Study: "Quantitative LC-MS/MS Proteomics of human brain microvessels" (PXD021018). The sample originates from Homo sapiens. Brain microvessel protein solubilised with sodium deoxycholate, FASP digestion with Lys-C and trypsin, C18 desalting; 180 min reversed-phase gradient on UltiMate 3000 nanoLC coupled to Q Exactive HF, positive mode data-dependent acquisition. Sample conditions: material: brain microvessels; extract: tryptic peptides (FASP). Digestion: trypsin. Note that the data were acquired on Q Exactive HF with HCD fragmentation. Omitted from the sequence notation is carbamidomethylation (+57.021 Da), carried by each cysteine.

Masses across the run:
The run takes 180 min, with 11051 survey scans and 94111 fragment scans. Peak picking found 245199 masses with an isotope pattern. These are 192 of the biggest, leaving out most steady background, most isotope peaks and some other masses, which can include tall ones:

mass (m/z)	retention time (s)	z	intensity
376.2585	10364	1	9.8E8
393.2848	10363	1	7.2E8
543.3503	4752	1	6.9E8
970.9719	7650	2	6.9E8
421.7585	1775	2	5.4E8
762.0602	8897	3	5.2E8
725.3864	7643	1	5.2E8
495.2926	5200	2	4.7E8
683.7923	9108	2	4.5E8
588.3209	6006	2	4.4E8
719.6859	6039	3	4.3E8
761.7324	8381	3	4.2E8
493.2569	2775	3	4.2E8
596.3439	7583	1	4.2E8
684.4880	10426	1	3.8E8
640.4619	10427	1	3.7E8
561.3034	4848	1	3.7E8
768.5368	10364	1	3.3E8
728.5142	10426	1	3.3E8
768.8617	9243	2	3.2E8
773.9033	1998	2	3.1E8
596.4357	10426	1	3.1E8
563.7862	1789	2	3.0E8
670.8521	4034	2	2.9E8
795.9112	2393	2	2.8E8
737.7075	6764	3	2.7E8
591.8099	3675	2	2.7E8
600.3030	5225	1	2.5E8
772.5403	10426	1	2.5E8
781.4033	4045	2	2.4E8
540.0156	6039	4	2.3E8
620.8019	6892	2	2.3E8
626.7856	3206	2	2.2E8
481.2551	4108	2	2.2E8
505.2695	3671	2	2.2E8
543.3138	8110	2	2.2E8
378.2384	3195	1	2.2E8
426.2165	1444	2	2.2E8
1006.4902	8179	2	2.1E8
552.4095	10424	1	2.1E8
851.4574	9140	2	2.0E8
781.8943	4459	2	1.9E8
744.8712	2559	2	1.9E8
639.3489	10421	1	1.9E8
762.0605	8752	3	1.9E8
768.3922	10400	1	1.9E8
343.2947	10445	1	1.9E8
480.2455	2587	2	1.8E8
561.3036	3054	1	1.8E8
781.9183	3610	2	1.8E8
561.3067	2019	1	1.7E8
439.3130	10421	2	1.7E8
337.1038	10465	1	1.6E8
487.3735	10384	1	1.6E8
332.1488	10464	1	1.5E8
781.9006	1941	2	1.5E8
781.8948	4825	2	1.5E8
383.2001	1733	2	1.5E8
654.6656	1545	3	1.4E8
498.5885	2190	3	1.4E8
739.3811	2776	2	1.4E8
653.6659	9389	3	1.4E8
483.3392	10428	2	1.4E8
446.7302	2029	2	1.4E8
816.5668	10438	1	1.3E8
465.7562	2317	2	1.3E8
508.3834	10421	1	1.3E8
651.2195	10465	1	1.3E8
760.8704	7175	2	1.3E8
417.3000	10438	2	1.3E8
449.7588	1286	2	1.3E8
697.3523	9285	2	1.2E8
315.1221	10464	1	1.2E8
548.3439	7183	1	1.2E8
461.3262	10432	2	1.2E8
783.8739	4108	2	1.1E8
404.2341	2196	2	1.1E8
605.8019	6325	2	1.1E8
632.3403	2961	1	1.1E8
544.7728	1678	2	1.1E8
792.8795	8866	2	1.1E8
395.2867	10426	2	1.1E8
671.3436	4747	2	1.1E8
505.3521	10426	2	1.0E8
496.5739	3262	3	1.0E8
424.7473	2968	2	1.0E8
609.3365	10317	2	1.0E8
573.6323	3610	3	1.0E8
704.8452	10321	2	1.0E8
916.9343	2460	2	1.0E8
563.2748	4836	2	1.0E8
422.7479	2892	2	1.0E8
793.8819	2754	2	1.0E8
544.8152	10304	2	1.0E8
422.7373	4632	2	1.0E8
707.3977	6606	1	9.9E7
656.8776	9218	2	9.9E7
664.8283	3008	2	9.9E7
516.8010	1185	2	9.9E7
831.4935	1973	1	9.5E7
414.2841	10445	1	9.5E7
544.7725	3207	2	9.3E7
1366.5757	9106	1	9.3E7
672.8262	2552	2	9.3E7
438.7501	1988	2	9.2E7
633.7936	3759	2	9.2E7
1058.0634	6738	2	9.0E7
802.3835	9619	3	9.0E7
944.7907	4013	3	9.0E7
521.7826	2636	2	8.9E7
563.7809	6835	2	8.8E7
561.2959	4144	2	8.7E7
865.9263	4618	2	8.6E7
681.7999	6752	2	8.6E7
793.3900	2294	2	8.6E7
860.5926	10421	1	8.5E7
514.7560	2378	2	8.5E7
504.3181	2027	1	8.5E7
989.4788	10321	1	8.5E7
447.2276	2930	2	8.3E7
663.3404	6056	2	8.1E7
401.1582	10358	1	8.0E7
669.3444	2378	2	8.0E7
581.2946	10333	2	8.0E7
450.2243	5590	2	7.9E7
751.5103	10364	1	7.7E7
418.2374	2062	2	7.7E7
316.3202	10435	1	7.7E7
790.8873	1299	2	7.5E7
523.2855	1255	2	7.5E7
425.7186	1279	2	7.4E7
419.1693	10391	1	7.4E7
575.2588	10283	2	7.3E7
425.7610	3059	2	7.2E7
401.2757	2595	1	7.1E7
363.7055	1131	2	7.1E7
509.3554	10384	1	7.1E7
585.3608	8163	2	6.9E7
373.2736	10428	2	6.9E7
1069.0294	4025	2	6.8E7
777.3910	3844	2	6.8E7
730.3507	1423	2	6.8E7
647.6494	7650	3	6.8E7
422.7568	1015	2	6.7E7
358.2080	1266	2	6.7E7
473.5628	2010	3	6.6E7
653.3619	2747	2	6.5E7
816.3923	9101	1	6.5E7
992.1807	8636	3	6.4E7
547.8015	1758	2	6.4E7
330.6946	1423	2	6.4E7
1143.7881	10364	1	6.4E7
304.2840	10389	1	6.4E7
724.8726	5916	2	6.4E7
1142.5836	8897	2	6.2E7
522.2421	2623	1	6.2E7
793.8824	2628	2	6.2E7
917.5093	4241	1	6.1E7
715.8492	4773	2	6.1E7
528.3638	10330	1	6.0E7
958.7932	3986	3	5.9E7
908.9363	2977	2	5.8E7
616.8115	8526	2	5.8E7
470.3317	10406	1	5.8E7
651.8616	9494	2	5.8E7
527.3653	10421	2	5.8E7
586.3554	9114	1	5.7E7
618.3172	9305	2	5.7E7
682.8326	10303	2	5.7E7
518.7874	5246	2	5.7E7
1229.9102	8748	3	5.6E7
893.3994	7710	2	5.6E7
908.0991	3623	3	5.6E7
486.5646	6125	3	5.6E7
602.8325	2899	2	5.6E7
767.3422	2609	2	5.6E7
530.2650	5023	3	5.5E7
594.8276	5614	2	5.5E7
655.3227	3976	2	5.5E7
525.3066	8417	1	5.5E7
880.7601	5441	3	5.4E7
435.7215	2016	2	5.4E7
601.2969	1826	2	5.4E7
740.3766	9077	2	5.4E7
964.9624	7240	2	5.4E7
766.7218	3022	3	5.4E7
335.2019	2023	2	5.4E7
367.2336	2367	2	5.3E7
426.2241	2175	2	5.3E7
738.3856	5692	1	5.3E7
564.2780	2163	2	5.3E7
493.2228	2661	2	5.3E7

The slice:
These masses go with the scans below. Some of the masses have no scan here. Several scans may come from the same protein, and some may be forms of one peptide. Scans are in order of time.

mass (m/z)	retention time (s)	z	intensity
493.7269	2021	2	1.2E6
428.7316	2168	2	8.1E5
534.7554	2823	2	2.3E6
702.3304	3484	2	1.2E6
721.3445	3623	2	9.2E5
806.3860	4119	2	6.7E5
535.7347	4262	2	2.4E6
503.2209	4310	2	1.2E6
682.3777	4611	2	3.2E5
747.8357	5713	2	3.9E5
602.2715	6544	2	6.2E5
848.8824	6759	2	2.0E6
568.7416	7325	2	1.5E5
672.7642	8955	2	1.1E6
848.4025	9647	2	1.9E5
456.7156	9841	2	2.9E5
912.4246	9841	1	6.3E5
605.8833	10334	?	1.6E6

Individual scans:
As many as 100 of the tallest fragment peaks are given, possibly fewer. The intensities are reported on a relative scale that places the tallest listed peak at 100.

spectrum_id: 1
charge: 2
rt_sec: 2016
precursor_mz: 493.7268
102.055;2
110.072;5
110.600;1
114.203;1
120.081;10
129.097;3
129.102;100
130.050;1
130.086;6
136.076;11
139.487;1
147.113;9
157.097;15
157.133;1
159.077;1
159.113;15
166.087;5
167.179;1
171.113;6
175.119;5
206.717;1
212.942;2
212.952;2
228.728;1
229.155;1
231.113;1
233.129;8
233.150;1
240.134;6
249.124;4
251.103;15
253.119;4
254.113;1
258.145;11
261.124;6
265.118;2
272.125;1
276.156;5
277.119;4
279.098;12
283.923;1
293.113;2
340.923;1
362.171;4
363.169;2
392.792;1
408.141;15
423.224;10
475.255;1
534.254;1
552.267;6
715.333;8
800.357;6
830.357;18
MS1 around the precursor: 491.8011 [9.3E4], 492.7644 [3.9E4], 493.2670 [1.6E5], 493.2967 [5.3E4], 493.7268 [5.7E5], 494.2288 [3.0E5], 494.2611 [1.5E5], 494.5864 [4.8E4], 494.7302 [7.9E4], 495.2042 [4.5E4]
Hits:
1) GVDYEFEK (confidence 99%)
Protein: Heat shock 70 kDa protein 12A (HSPA12A, O43301)
Identified fragments: {"147.113": "y1", "276.156": "y2", "423.224": "y3", "552.267": "y4", "715.333": "y5", "830.357": "y6", "157.097": "b2", "272.125": "b3", "130.086": "y1-NH3", "258.145": "y2-H2O", "534.254": "y4-H2O", "254.113": "b3-H2O", "129.102": "a2", "249.124": "EF-CO internal", "251.103": "DY-CO internal", "265.118": "YE-CO internal", "277.119": "EF internal", "279.098": "DY internal", "293.113": "YE internal", "408.141": "DYE internal", "102.055": "imm. E", "120.081": "imm. F", "136.076": "imm. Y"}

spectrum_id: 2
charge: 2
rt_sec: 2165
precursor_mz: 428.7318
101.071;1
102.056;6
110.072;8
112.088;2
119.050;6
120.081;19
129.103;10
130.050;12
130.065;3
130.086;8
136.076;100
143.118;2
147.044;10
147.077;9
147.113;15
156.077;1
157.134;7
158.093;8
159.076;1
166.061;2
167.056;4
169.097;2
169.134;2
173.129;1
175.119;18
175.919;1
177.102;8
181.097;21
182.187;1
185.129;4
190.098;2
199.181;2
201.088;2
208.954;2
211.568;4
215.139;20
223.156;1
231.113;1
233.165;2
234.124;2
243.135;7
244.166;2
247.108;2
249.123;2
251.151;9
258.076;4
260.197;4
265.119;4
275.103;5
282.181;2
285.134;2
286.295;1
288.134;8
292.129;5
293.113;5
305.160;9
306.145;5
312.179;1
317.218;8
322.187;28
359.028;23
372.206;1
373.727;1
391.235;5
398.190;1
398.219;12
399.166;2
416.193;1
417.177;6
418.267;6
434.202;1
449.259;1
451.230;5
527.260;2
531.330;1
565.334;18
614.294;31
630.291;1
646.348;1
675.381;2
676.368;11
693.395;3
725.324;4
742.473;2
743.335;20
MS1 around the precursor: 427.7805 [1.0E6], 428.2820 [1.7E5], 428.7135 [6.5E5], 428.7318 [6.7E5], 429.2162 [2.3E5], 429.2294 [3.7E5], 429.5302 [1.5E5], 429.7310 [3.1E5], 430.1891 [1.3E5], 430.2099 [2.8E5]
Hits:
1) YQFTGIK (confidence 99%)
Protein: ATP synthase F(0) complex subunit k, mitochondrial (ATP5MK, Q96IX5)
Identified fragments: {"147.113": "y1", "260.197": "y2", "317.218": "y3", "418.267": "y4", "565.334": "y5", "693.395": "y6", "292.129": "b2", "129.103": "y1-H2O", "130.086": "y1-NH3", "675.381": "y6-H2O", "676.368": "y6-NH3", "275.103": "b2-NH3", "288.134": "FTG-H2O internal", "306.145": "FTG internal", "434.202": "QFTG internal", "101.071": "imm. Q", "120.081": "imm. F", "136.076": "imm. Y"}

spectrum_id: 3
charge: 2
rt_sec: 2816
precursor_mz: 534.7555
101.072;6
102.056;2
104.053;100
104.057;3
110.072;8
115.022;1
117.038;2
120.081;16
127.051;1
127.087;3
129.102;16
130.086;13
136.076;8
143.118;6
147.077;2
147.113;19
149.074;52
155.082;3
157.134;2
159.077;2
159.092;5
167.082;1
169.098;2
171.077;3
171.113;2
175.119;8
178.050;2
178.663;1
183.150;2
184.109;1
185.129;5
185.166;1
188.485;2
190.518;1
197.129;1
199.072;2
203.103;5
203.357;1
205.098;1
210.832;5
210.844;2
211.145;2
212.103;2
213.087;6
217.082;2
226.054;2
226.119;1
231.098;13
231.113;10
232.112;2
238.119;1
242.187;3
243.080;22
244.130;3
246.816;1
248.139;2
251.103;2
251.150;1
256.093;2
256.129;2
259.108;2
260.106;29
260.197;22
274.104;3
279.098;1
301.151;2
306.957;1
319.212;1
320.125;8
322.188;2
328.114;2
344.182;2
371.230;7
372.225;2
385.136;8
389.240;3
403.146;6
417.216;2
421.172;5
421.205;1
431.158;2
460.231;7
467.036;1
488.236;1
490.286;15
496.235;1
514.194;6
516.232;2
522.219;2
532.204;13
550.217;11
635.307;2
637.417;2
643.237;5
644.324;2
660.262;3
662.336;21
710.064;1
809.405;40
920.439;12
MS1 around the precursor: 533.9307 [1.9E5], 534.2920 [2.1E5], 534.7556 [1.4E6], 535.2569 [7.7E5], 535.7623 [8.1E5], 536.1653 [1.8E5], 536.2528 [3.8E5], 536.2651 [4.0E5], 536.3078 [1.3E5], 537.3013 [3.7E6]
Hits:
1) MQFGDTEIK (confidence 99%)
Protein: Heat shock 70 kDa protein 12A (HSPA12A, O43301) (or a close relative)
Identified fragments: {"147.113": "y1", "260.197": "y2", "389.240": "y3", "490.286": "y4", "662.336": "y6", "809.405": "y7", "260.106": "b2", "129.102": "y1-H2O", "130.086": "y1-NH3", "242.187": "y2-H2O", "371.230": "y3-H2O", "644.324": "y6-H2O", "920.439": "y8-NH3", "460.231": "y8-H2O^2", "243.080": "b2-NH3", "232.112": "a2", "199.072": "DT-H2O internal", "203.103": "TE-CO internal", "205.098": "FG internal", "213.087": "TE-H2O internal", "217.082": "DT internal", "231.098": "TE internal", "256.093": "GDT-H2O internal", "274.104": "GDT internal", "320.125": "FGD internal", "344.182": "TEI internal", "403.146": "GDTE internal", "421.172": "FGDT internal", "101.072": "imm. Q", "102.056": "imm. E", "104.053": "imm. M", "120.081": "imm. F"}

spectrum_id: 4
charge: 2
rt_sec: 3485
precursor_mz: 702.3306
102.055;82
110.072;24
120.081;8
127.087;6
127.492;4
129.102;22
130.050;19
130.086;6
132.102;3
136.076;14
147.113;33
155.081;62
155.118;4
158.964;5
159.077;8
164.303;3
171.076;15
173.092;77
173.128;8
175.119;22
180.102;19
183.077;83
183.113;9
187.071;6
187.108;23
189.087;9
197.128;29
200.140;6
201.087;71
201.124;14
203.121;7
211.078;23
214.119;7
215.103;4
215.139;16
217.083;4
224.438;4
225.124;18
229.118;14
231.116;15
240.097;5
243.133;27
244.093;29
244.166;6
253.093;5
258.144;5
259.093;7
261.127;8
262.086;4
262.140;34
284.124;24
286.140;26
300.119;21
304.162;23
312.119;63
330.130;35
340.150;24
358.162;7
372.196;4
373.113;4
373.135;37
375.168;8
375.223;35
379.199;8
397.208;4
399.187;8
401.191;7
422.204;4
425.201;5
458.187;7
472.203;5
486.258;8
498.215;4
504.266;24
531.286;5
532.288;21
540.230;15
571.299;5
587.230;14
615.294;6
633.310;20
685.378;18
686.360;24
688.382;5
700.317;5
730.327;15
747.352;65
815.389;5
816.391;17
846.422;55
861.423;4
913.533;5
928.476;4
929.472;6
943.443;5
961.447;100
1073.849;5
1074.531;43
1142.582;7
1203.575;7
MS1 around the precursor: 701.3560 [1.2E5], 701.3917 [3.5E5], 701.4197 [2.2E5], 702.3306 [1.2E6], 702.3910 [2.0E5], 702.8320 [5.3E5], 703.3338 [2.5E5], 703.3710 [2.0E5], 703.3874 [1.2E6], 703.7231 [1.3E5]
Hits:
1) EAELDVNEELDK (confidence 99%)
Protein: Platelet-activating factor acetylhydrolase IB subunit beta (PAFAH1B1, P43034)
Identified fragments: {"147.113": "y1", "262.140": "y2", "375.223": "y3", "504.266": "y4", "633.310": "y5", "747.352": "y6", "846.422": "y7", "961.447": "y8", "1074.531": "y9", "1203.575": "y10", "201.087": "b2", "330.130": "b3", "129.102": "y1-H2O", "130.086": "y1-NH3", "486.258": "y4-H2O", "615.294": "y5-H2O", "730.327": "y6-NH3", "943.443": "y8-H2O", "183.077": "b2-H2O", "312.119": "b3-H2O", "425.201": "b4-H2O", "540.230": "b5-H2O", "102.055": "a1", "173.092": "a2", "187.108": "DV-CO internal", "201.124": "LD-CO internal", "214.119": "VN internal", "215.103": "DV internal", "215.139": "EL-CO internal", "225.124": "EL-H2O internal", "229.118": "LD internal", "243.133": "EL internal", "244.093": "NE internal", "259.093": "EE internal", "340.150": "ELD-H2O internal", "358.162": "ELD internal", "373.135": "NEE internal", "458.187": "DVNE internal", "472.203": "VNEE internal"}

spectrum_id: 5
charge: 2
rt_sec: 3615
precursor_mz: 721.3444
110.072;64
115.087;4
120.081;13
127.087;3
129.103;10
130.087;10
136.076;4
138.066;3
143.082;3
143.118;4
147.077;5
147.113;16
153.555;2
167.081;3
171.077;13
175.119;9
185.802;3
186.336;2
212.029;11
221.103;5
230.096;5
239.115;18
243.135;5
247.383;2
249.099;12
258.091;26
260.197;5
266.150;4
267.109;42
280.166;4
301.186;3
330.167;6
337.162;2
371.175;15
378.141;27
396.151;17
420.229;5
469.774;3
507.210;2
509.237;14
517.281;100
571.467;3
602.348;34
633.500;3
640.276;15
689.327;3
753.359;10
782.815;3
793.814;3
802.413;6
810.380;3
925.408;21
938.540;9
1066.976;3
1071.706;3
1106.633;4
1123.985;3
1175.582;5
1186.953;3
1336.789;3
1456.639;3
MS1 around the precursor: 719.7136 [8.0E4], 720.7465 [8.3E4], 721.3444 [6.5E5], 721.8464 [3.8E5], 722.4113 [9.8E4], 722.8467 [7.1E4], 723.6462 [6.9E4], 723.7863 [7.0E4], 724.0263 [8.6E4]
Hits:
1) HEELMLGDPCLK (confidence 99%)
Protein: Bifunctional glutamate/proline--tRNA ligase (EPRS1, P07814)
Identified fragments: {"147.113": "y1", "260.197": "y2", "420.229": "y3", "517.281": "y4", "689.327": "y6", "802.413": "y7", "1175.582": "y10", "267.109": "b2", "396.151": "b3", "509.237": "b4", "640.276": "b5", "753.359": "b6", "810.380": "b7", "925.408": "b8", "129.103": "y1-H2O", "130.087": "y1-NH3", "249.099": "b2-H2O", "378.141": "b3-H2O", "239.115": "a2", "230.096": "PC-CO internal", "243.135": "EL internal", "258.091": "PC internal", "371.175": "PCL internal", "110.072": "imm. H"}

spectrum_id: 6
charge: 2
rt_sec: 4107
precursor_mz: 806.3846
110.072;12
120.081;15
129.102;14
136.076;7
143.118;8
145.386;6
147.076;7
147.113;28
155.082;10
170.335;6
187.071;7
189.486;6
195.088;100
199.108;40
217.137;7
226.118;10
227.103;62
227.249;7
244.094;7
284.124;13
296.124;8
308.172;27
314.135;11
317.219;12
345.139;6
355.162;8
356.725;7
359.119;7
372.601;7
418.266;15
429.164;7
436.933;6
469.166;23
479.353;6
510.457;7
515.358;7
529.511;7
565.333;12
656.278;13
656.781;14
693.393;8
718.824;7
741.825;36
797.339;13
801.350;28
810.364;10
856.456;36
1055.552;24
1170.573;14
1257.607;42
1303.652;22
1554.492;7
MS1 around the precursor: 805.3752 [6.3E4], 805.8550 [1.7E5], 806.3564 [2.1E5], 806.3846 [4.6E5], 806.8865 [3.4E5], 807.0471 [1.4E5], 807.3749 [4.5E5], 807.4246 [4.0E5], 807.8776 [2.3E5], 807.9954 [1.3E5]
Against scan 2, this peptide measures about 755.31 Da heavier. The peaks in common include that scan's y1, y3, y4, y5 and y6.
Hits:
1) AGPESDAQYQFTGIK (confidence 99%)
Protein: ATP synthase F(0) complex subunit k, mitochondrial (ATP5MK, Q96IX5)
Identified fragments: {"147.113": "y1", "317.219": "y3", "418.266": "y4", "565.333": "y5", "693.393": "y6", "856.456": "y7", "1055.552": "y9", "1170.573": "y10", "1257.607": "y11", "226.118": "b3", "355.162": "b4", "129.102": "y1-H2O", "284.124": "GPE internal", "296.124": "PES-H2O internal", "314.135": "PES internal", "429.164": "PESD internal", "120.081": "imm. F", "136.076": "imm. Y"}

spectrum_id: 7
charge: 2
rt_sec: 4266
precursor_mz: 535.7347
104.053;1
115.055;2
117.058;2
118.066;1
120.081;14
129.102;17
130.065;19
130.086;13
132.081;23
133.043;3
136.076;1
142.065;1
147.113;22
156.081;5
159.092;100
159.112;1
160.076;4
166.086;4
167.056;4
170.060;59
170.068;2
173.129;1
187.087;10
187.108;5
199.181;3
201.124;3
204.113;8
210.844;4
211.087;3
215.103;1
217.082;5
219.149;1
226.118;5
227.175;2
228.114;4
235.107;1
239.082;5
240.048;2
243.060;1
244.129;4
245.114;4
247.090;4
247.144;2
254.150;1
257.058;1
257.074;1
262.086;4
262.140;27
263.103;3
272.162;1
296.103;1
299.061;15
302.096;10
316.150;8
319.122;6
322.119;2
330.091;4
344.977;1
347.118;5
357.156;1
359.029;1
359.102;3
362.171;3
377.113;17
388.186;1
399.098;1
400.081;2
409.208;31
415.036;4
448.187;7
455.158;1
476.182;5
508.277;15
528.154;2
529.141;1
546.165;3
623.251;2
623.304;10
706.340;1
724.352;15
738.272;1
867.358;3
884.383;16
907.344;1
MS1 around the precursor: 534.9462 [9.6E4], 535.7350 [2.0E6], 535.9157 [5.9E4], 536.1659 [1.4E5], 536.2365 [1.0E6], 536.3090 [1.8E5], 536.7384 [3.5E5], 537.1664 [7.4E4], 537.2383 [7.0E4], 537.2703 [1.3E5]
Hits:
1) WCTDVFDK (confidence 99%)
Protein: Heat shock 70 kDa protein 12A (HSPA12A, O43301)
Identified fragments: {"147.113": "y1", "262.140": "y2", "409.208": "y3", "508.277": "y4", "623.304": "y5", "724.352": "y6", "884.383": "y7", "347.118": "b2", "129.102": "y1-H2O", "130.086": "y1-NH3", "244.129": "y2-H2O", "245.114": "y2-NH3", "706.340": "y6-H2O", "867.358": "y7-NH3", "319.122": "a2", "187.108": "DV-CO internal", "215.103": "DV internal", "217.082": "TD internal", "219.149": "VF-CO internal", "235.107": "FD-CO internal", "247.144": "VF internal", "262.086": "CT internal", "263.103": "FD internal", "316.150": "TDV internal", "359.102": "CTD-H2O internal", "362.171": "DVF internal", "377.113": "CTD internal", "476.182": "CTDV internal", "120.081": "imm. F", "133.043": "imm. C(cam)", "159.092": "imm. W"}

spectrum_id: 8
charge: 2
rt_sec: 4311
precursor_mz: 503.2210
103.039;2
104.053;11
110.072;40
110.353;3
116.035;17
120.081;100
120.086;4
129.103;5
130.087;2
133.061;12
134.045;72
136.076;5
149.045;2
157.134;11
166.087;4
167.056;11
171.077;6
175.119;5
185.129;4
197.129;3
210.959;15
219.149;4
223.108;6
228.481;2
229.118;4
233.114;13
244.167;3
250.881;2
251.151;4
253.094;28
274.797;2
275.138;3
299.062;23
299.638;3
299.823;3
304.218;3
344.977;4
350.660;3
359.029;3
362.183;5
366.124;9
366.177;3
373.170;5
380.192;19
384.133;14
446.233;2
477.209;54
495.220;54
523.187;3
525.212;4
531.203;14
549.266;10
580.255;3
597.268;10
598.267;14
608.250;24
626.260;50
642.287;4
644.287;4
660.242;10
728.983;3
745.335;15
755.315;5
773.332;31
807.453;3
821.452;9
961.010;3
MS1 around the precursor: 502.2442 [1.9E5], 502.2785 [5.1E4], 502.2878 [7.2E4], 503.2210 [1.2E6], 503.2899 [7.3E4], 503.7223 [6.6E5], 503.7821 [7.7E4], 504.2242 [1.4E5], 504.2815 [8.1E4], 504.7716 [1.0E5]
Hits:
1) ELHDMFVD (confidence 95%)
Protein: Syntaxin-1B (STX1B, P61266)
Identified fragments: {"134.045": "y1", "233.114": "y2", "380.192": "b3", "495.220": "b4", "626.260": "b5", "773.332": "b6", "116.035": "y1-H2O", "362.183": "b3-H2O", "477.209": "b4-H2O", "608.250": "b5-H2O", "755.315": "b6-H2O", "598.267": "a5", "745.335": "a6", "251.151": "LH internal", "253.094": "HD internal", "366.177": "LHD internal", "384.133": "HDM internal", "531.203": "HDMF internal", "104.053": "imm. M", "110.072": "imm. H", "120.081": "imm. F"}

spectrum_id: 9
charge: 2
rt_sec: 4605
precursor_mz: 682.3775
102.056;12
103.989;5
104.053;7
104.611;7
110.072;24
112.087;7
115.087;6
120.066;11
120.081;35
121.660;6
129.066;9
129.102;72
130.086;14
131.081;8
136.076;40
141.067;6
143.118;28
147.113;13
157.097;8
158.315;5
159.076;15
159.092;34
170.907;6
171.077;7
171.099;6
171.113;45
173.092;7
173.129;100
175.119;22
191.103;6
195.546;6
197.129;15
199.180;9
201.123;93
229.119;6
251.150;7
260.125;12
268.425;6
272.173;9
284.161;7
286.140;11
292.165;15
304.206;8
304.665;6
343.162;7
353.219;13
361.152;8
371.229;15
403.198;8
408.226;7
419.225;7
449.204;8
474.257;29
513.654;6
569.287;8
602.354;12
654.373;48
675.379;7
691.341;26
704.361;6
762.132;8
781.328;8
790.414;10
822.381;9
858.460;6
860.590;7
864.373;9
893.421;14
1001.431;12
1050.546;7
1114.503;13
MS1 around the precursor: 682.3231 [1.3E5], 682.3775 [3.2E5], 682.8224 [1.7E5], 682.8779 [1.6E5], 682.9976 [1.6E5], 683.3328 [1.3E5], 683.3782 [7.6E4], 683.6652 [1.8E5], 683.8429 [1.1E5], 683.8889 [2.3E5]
Hits:
1) SLIGVEYKPVSAT (confidence 99%)
Protein: Bifunctional glutamate/proline--tRNA ligase (EPRS1, P07814)
Identified fragments: {"120.066": "y1", "191.103": "y2", "474.257": "y5", "602.354": "y6", "1050.546": "y10", "201.123": "b2", "371.229": "b4", "102.056": "y1-H2O", "173.092": "y2-H2O", "260.125": "y3-H2O", "353.219": "b4-H2O", "173.129": "a2", "284.161": "PVS internal", "286.140": "GVE internal", "449.204": "GVEY internal", "136.076": "imm. Y"}

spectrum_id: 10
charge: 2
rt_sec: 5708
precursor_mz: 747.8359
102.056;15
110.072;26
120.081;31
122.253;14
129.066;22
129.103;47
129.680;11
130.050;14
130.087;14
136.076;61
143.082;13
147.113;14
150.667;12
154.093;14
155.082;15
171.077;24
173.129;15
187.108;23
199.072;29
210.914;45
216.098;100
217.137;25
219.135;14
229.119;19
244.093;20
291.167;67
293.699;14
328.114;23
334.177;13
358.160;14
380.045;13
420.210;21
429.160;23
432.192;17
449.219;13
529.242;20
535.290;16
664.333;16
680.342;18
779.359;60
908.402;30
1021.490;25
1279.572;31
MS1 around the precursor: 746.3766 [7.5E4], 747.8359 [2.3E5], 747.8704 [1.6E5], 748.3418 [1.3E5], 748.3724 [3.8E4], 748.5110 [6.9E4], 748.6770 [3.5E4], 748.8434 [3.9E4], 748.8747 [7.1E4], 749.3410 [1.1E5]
Hits:
1) TNEELEDMLESGK (confidence 99%)
Protein: Syntaxin-1B (STX1B, P61266)
Identified fragments: {"147.113": "y1", "291.167": "y3", "420.210": "y4", "664.333": "y6", "779.359": "y7", "908.402": "y8", "1021.490": "y9", "1279.572": "y11", "216.098": "b2", "129.103": "y1-H2O", "130.087": "y1-NH3", "187.108": "y2-NH3", "199.072": "b2-NH3", "328.114": "b3-NH3", "244.093": "NE internal", "358.160": "LED internal", "102.056": "imm. E"}

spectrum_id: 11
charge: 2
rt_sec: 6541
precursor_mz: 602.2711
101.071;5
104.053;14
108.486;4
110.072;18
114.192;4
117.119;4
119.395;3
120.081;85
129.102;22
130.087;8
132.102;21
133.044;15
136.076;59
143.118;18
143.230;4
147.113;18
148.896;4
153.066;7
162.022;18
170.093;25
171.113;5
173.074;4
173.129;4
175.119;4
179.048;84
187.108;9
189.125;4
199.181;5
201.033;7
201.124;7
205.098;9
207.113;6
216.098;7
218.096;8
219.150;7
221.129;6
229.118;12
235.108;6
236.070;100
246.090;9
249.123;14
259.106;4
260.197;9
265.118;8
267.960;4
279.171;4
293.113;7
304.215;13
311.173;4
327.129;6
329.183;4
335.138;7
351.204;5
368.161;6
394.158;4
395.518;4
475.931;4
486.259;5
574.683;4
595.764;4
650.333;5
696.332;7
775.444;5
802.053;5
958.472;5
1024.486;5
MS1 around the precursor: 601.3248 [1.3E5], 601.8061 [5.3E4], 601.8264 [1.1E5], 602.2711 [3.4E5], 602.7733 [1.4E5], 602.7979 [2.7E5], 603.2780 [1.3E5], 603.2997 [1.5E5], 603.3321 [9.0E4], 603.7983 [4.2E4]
Hits:
1) YETNLTFVGC (confidence 99%)
Protein: Sarcoplasmic/endoplasmic reticulum calcium ATPase 2 (ATP2A2, P16615)
Identified fragments: {"179.048": "y1", "236.070": "y2", "335.138": "y3", "696.332": "y6", "293.113": "b2", "394.158": "b3", "265.118": "a2", "216.098": "TN internal", "221.129": "TF-CO internal", "249.123": "TF internal", "311.173": "TNL-H2O internal", "329.183": "TNL internal", "120.081": "imm. F", "133.044": "imm. C(cam)", "136.076": "imm. Y"}

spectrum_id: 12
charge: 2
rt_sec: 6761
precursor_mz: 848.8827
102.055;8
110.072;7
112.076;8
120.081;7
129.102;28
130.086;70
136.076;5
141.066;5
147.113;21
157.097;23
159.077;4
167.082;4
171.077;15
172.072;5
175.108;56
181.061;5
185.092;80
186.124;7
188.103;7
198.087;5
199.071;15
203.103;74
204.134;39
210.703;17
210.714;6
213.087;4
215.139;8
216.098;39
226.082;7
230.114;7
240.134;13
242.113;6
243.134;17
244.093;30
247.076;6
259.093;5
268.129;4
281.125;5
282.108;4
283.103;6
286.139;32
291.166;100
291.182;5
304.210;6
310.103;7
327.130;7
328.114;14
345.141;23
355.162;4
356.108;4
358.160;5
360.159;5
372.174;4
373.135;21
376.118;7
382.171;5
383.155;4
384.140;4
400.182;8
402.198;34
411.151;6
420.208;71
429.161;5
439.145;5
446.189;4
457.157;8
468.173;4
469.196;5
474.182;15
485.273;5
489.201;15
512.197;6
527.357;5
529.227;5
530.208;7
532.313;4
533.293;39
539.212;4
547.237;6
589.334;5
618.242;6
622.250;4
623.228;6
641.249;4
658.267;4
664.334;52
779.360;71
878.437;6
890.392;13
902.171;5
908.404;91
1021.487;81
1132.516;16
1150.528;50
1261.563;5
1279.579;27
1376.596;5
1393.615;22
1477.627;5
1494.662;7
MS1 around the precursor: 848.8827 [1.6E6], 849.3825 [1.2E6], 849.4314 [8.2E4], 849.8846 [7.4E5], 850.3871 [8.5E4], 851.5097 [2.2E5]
Relative to scan 10, the neutral mass is about 202.09 Da heavier. Shared peaks include scan 10's y1, y3, y4, y6, y7, y8, y9 and y11.
Hits:
1) TTTNEELEDMLESGK (confidence 99%)
Protein: Syntaxin-1B (STX1B, P61266)
Identified fragments: {"147.113": "y1", "204.134": "y2", "291.166": "y3", "420.208": "y4", "533.293": "y5", "664.334": "y6", "779.360": "y7", "908.404": "y8", "1021.487": "y9", "1150.528": "y10", "1279.579": "y11", "1393.615": "y12", "1494.662": "y13", "203.103": "b2", "547.237": "b5", "129.102": "y1-H2O", "130.086": "y1-NH3", "186.124": "y2-H2O", "402.198": "y4-H2O", "890.392": "y8-H2O", "446.189": "y8-NH3^2", "1132.516": "y10-H2O", "1261.563": "y11-H2O", "1376.596": "y12-NH3", "1477.627": "y13-NH3", "185.092": "b2-H2O", "286.139": "b3-H2O", "400.182": "b4-H2O", "529.227": "b5-H2O", "530.208": "b5-NH3", "658.267": "b6-H2O", "175.108": "a2", "188.103": "TN-CO internal", "198.087": "TN-H2O internal", "215.139": "EL-CO internal", "216.098": "TN internal", "226.082": "NE-H2O internal", "243.134": "EL internal", "244.093": "NE internal", "247.076": "DM internal", "259.093": "EE internal", "327.130": "TNE-H2O internal", "345.141": "TNE internal", "358.160": "LED internal", "360.159": "DML internal", "372.174": "EEL internal", "373.135": "NEE internal", "376.118": "EDM internal", "474.182": "TNEE internal", "489.201": "LEDM internal", "102.055": "imm. E"}

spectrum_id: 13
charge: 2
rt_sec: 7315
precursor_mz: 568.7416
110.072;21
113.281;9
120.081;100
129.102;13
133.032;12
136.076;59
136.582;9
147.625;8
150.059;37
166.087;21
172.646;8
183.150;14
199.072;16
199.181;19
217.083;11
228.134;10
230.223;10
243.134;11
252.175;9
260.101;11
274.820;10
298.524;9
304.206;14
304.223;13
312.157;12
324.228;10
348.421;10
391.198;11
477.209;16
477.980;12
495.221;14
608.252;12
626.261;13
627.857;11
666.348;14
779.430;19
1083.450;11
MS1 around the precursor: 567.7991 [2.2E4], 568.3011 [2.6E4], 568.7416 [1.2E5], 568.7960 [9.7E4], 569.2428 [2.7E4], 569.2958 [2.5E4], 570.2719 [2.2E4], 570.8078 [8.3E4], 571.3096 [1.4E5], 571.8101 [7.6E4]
Hits:
1) ELHDMFVDM (confidence 98%)
Protein: Syntaxin-1B (STX1B, P61266)
Identified fragments: {"150.059": "y1", "243.134": "b2", "495.221": "b4", "626.261": "b5", "477.209": "b4-H2O", "608.252": "b5-H2O", "110.072": "imm. H", "120.081": "imm. F"}

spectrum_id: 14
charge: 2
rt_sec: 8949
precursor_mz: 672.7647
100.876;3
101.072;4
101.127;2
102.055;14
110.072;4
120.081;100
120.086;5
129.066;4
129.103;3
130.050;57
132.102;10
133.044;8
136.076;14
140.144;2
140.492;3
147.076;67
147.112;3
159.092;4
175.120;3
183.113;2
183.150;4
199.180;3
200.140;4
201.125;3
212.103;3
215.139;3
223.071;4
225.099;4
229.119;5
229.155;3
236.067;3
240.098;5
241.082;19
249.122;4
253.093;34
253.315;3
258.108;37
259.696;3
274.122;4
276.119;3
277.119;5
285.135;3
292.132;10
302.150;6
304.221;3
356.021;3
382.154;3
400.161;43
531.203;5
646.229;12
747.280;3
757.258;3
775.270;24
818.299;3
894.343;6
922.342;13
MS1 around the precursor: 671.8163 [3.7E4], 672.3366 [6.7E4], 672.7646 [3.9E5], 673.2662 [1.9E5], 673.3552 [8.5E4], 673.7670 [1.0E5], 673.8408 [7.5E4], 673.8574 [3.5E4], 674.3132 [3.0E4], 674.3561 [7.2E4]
Hits:
1) DHFMDEFFEQ (confidence 99%)
Protein: Syntaxin-1B (STX1B, P61266)
Identified fragments: {"147.076": "y1", "276.119": "y2", "253.093": "b2", "400.161": "b3", "531.203": "b4", "646.229": "b5", "775.270": "b6", "922.342": "b7", "129.066": "y1-H2O", "130.050": "y1-NH3", "258.108": "y2-H2O", "382.154": "b3-H2O", "757.258": "b6-H2O", "225.099": "a2", "747.280": "a6", "894.343": "a7", "249.122": "EF-CO internal", "277.119": "EF internal", "285.135": "HF internal", "101.072": "imm. Q", "102.055": "imm. E", "110.072": "imm. H", "120.081": "imm. F"}

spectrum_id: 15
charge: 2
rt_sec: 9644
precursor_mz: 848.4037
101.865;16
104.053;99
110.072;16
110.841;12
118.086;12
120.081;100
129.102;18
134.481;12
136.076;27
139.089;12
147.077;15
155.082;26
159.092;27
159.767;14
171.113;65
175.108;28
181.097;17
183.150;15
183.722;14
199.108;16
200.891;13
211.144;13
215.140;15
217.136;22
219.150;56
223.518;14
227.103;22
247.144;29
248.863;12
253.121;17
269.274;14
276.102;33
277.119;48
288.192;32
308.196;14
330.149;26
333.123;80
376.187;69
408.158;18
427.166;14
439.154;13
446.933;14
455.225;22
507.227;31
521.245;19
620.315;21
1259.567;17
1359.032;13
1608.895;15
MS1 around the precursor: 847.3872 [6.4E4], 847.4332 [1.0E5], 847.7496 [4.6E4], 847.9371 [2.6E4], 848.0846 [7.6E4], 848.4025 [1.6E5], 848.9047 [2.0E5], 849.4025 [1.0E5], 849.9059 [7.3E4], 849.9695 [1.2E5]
Hits:
1) VFEMIESQDPTMIGV (confidence 99%)
Protein: 26S proteasome non-ATPase regulatory subunit 5 (PSMD5, Q16401)
Identified fragments: {"118.086": "y1", "175.108": "y2", "288.192": "y3", "247.144": "b2", "376.187": "b3", "507.227": "b4", "620.315": "b5", "1259.567": "b11-H2O", "219.150": "a2", "330.149": "PTM internal", "408.158": "FEM internal", "521.245": "FEMI internal", "104.053": "imm. M", "120.081": "imm. F"}

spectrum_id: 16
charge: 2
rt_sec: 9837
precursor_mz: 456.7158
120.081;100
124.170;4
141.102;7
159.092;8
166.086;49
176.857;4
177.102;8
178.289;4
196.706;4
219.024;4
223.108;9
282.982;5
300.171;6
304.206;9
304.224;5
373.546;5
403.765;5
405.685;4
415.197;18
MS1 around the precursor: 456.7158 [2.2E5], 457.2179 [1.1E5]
Hits:
1) LWDFQGF (confidence 95%)
Protein: Platelet-activating factor acetylhydrolase IB subunit beta (PAFAH1B1, P43034)
Identified fragments: {"166.086": "y1", "223.108": "y2", "300.171": "b2", "415.197": "b3", "120.081": "imm. F", "159.092": "imm. W"}

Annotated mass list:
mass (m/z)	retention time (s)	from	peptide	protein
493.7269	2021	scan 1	GVDYEFEK	HSPA12A
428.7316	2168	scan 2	YQFTGIK	ATP5MK
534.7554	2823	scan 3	MQFGDTEIK	HSPA12A (or a close relative)
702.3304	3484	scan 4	EAELDVNEELDK	PAFAH1B1
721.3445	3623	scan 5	HEELMLGDPCLK	EPRS1
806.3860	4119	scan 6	AGPESDAQYQFTGIK	ATP5MK
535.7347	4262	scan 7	WCTDVFDK	HSPA12A
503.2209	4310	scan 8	ELHDMFVD	STX1B
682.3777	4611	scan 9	SLIGVEYKPVSAT	EPRS1
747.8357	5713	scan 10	TNEELEDMLESGK	STX1B
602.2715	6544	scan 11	YETNLTFVGC	ATP2A2
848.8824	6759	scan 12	TTTNEELEDMLESGK	STX1B
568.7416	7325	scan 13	ELHDMFVDM	STX1B
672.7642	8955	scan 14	DHFMDEFFEQ	STX1B
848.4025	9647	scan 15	VFEMIESQDPTMIGV	PSMD5
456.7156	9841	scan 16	LWDFQGF	PAFAH1B1
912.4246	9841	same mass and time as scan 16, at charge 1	LWDFQGF	PAFAH1B1
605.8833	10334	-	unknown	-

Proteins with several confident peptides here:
- Scans 1, 3 and 7: 3 peptides of Heat shock 70 kDa protein 12A (HSPA12A, O43301). These scans cover residues 350-357, 563-570 and 646-654 of its 675 residues. 1 of the peptides could also come from a close relative.
- Scans 2 and 6: 2 peptides of ATP synthase F(0) complex subunit k, mitochondrial (ATP5MK, Q96IX5). These scans cover residues 2-16 of its 58 residues.
- Scans 4 and 16: 2 peptides of Platelet-activating factor acetylhydrolase IB subunit beta (PAFAH1B1, P43034). These scans cover residues 34-45 and 176-182 of its 410 residues.
- Scans 5 and 9: 2 peptides of Bifunctional glutamate/proline--tRNA ligase (EPRS1, P07814). These scans cover residues 651-662 and 944-956 of its 1512 residues.
- Scans 8, 10, 12, 13 and 14: 5 peptides of Syntaxin-1B (STX1B, P61266). These scans cover residues 26-35, 158-172 and 210-218 of its 288 residues.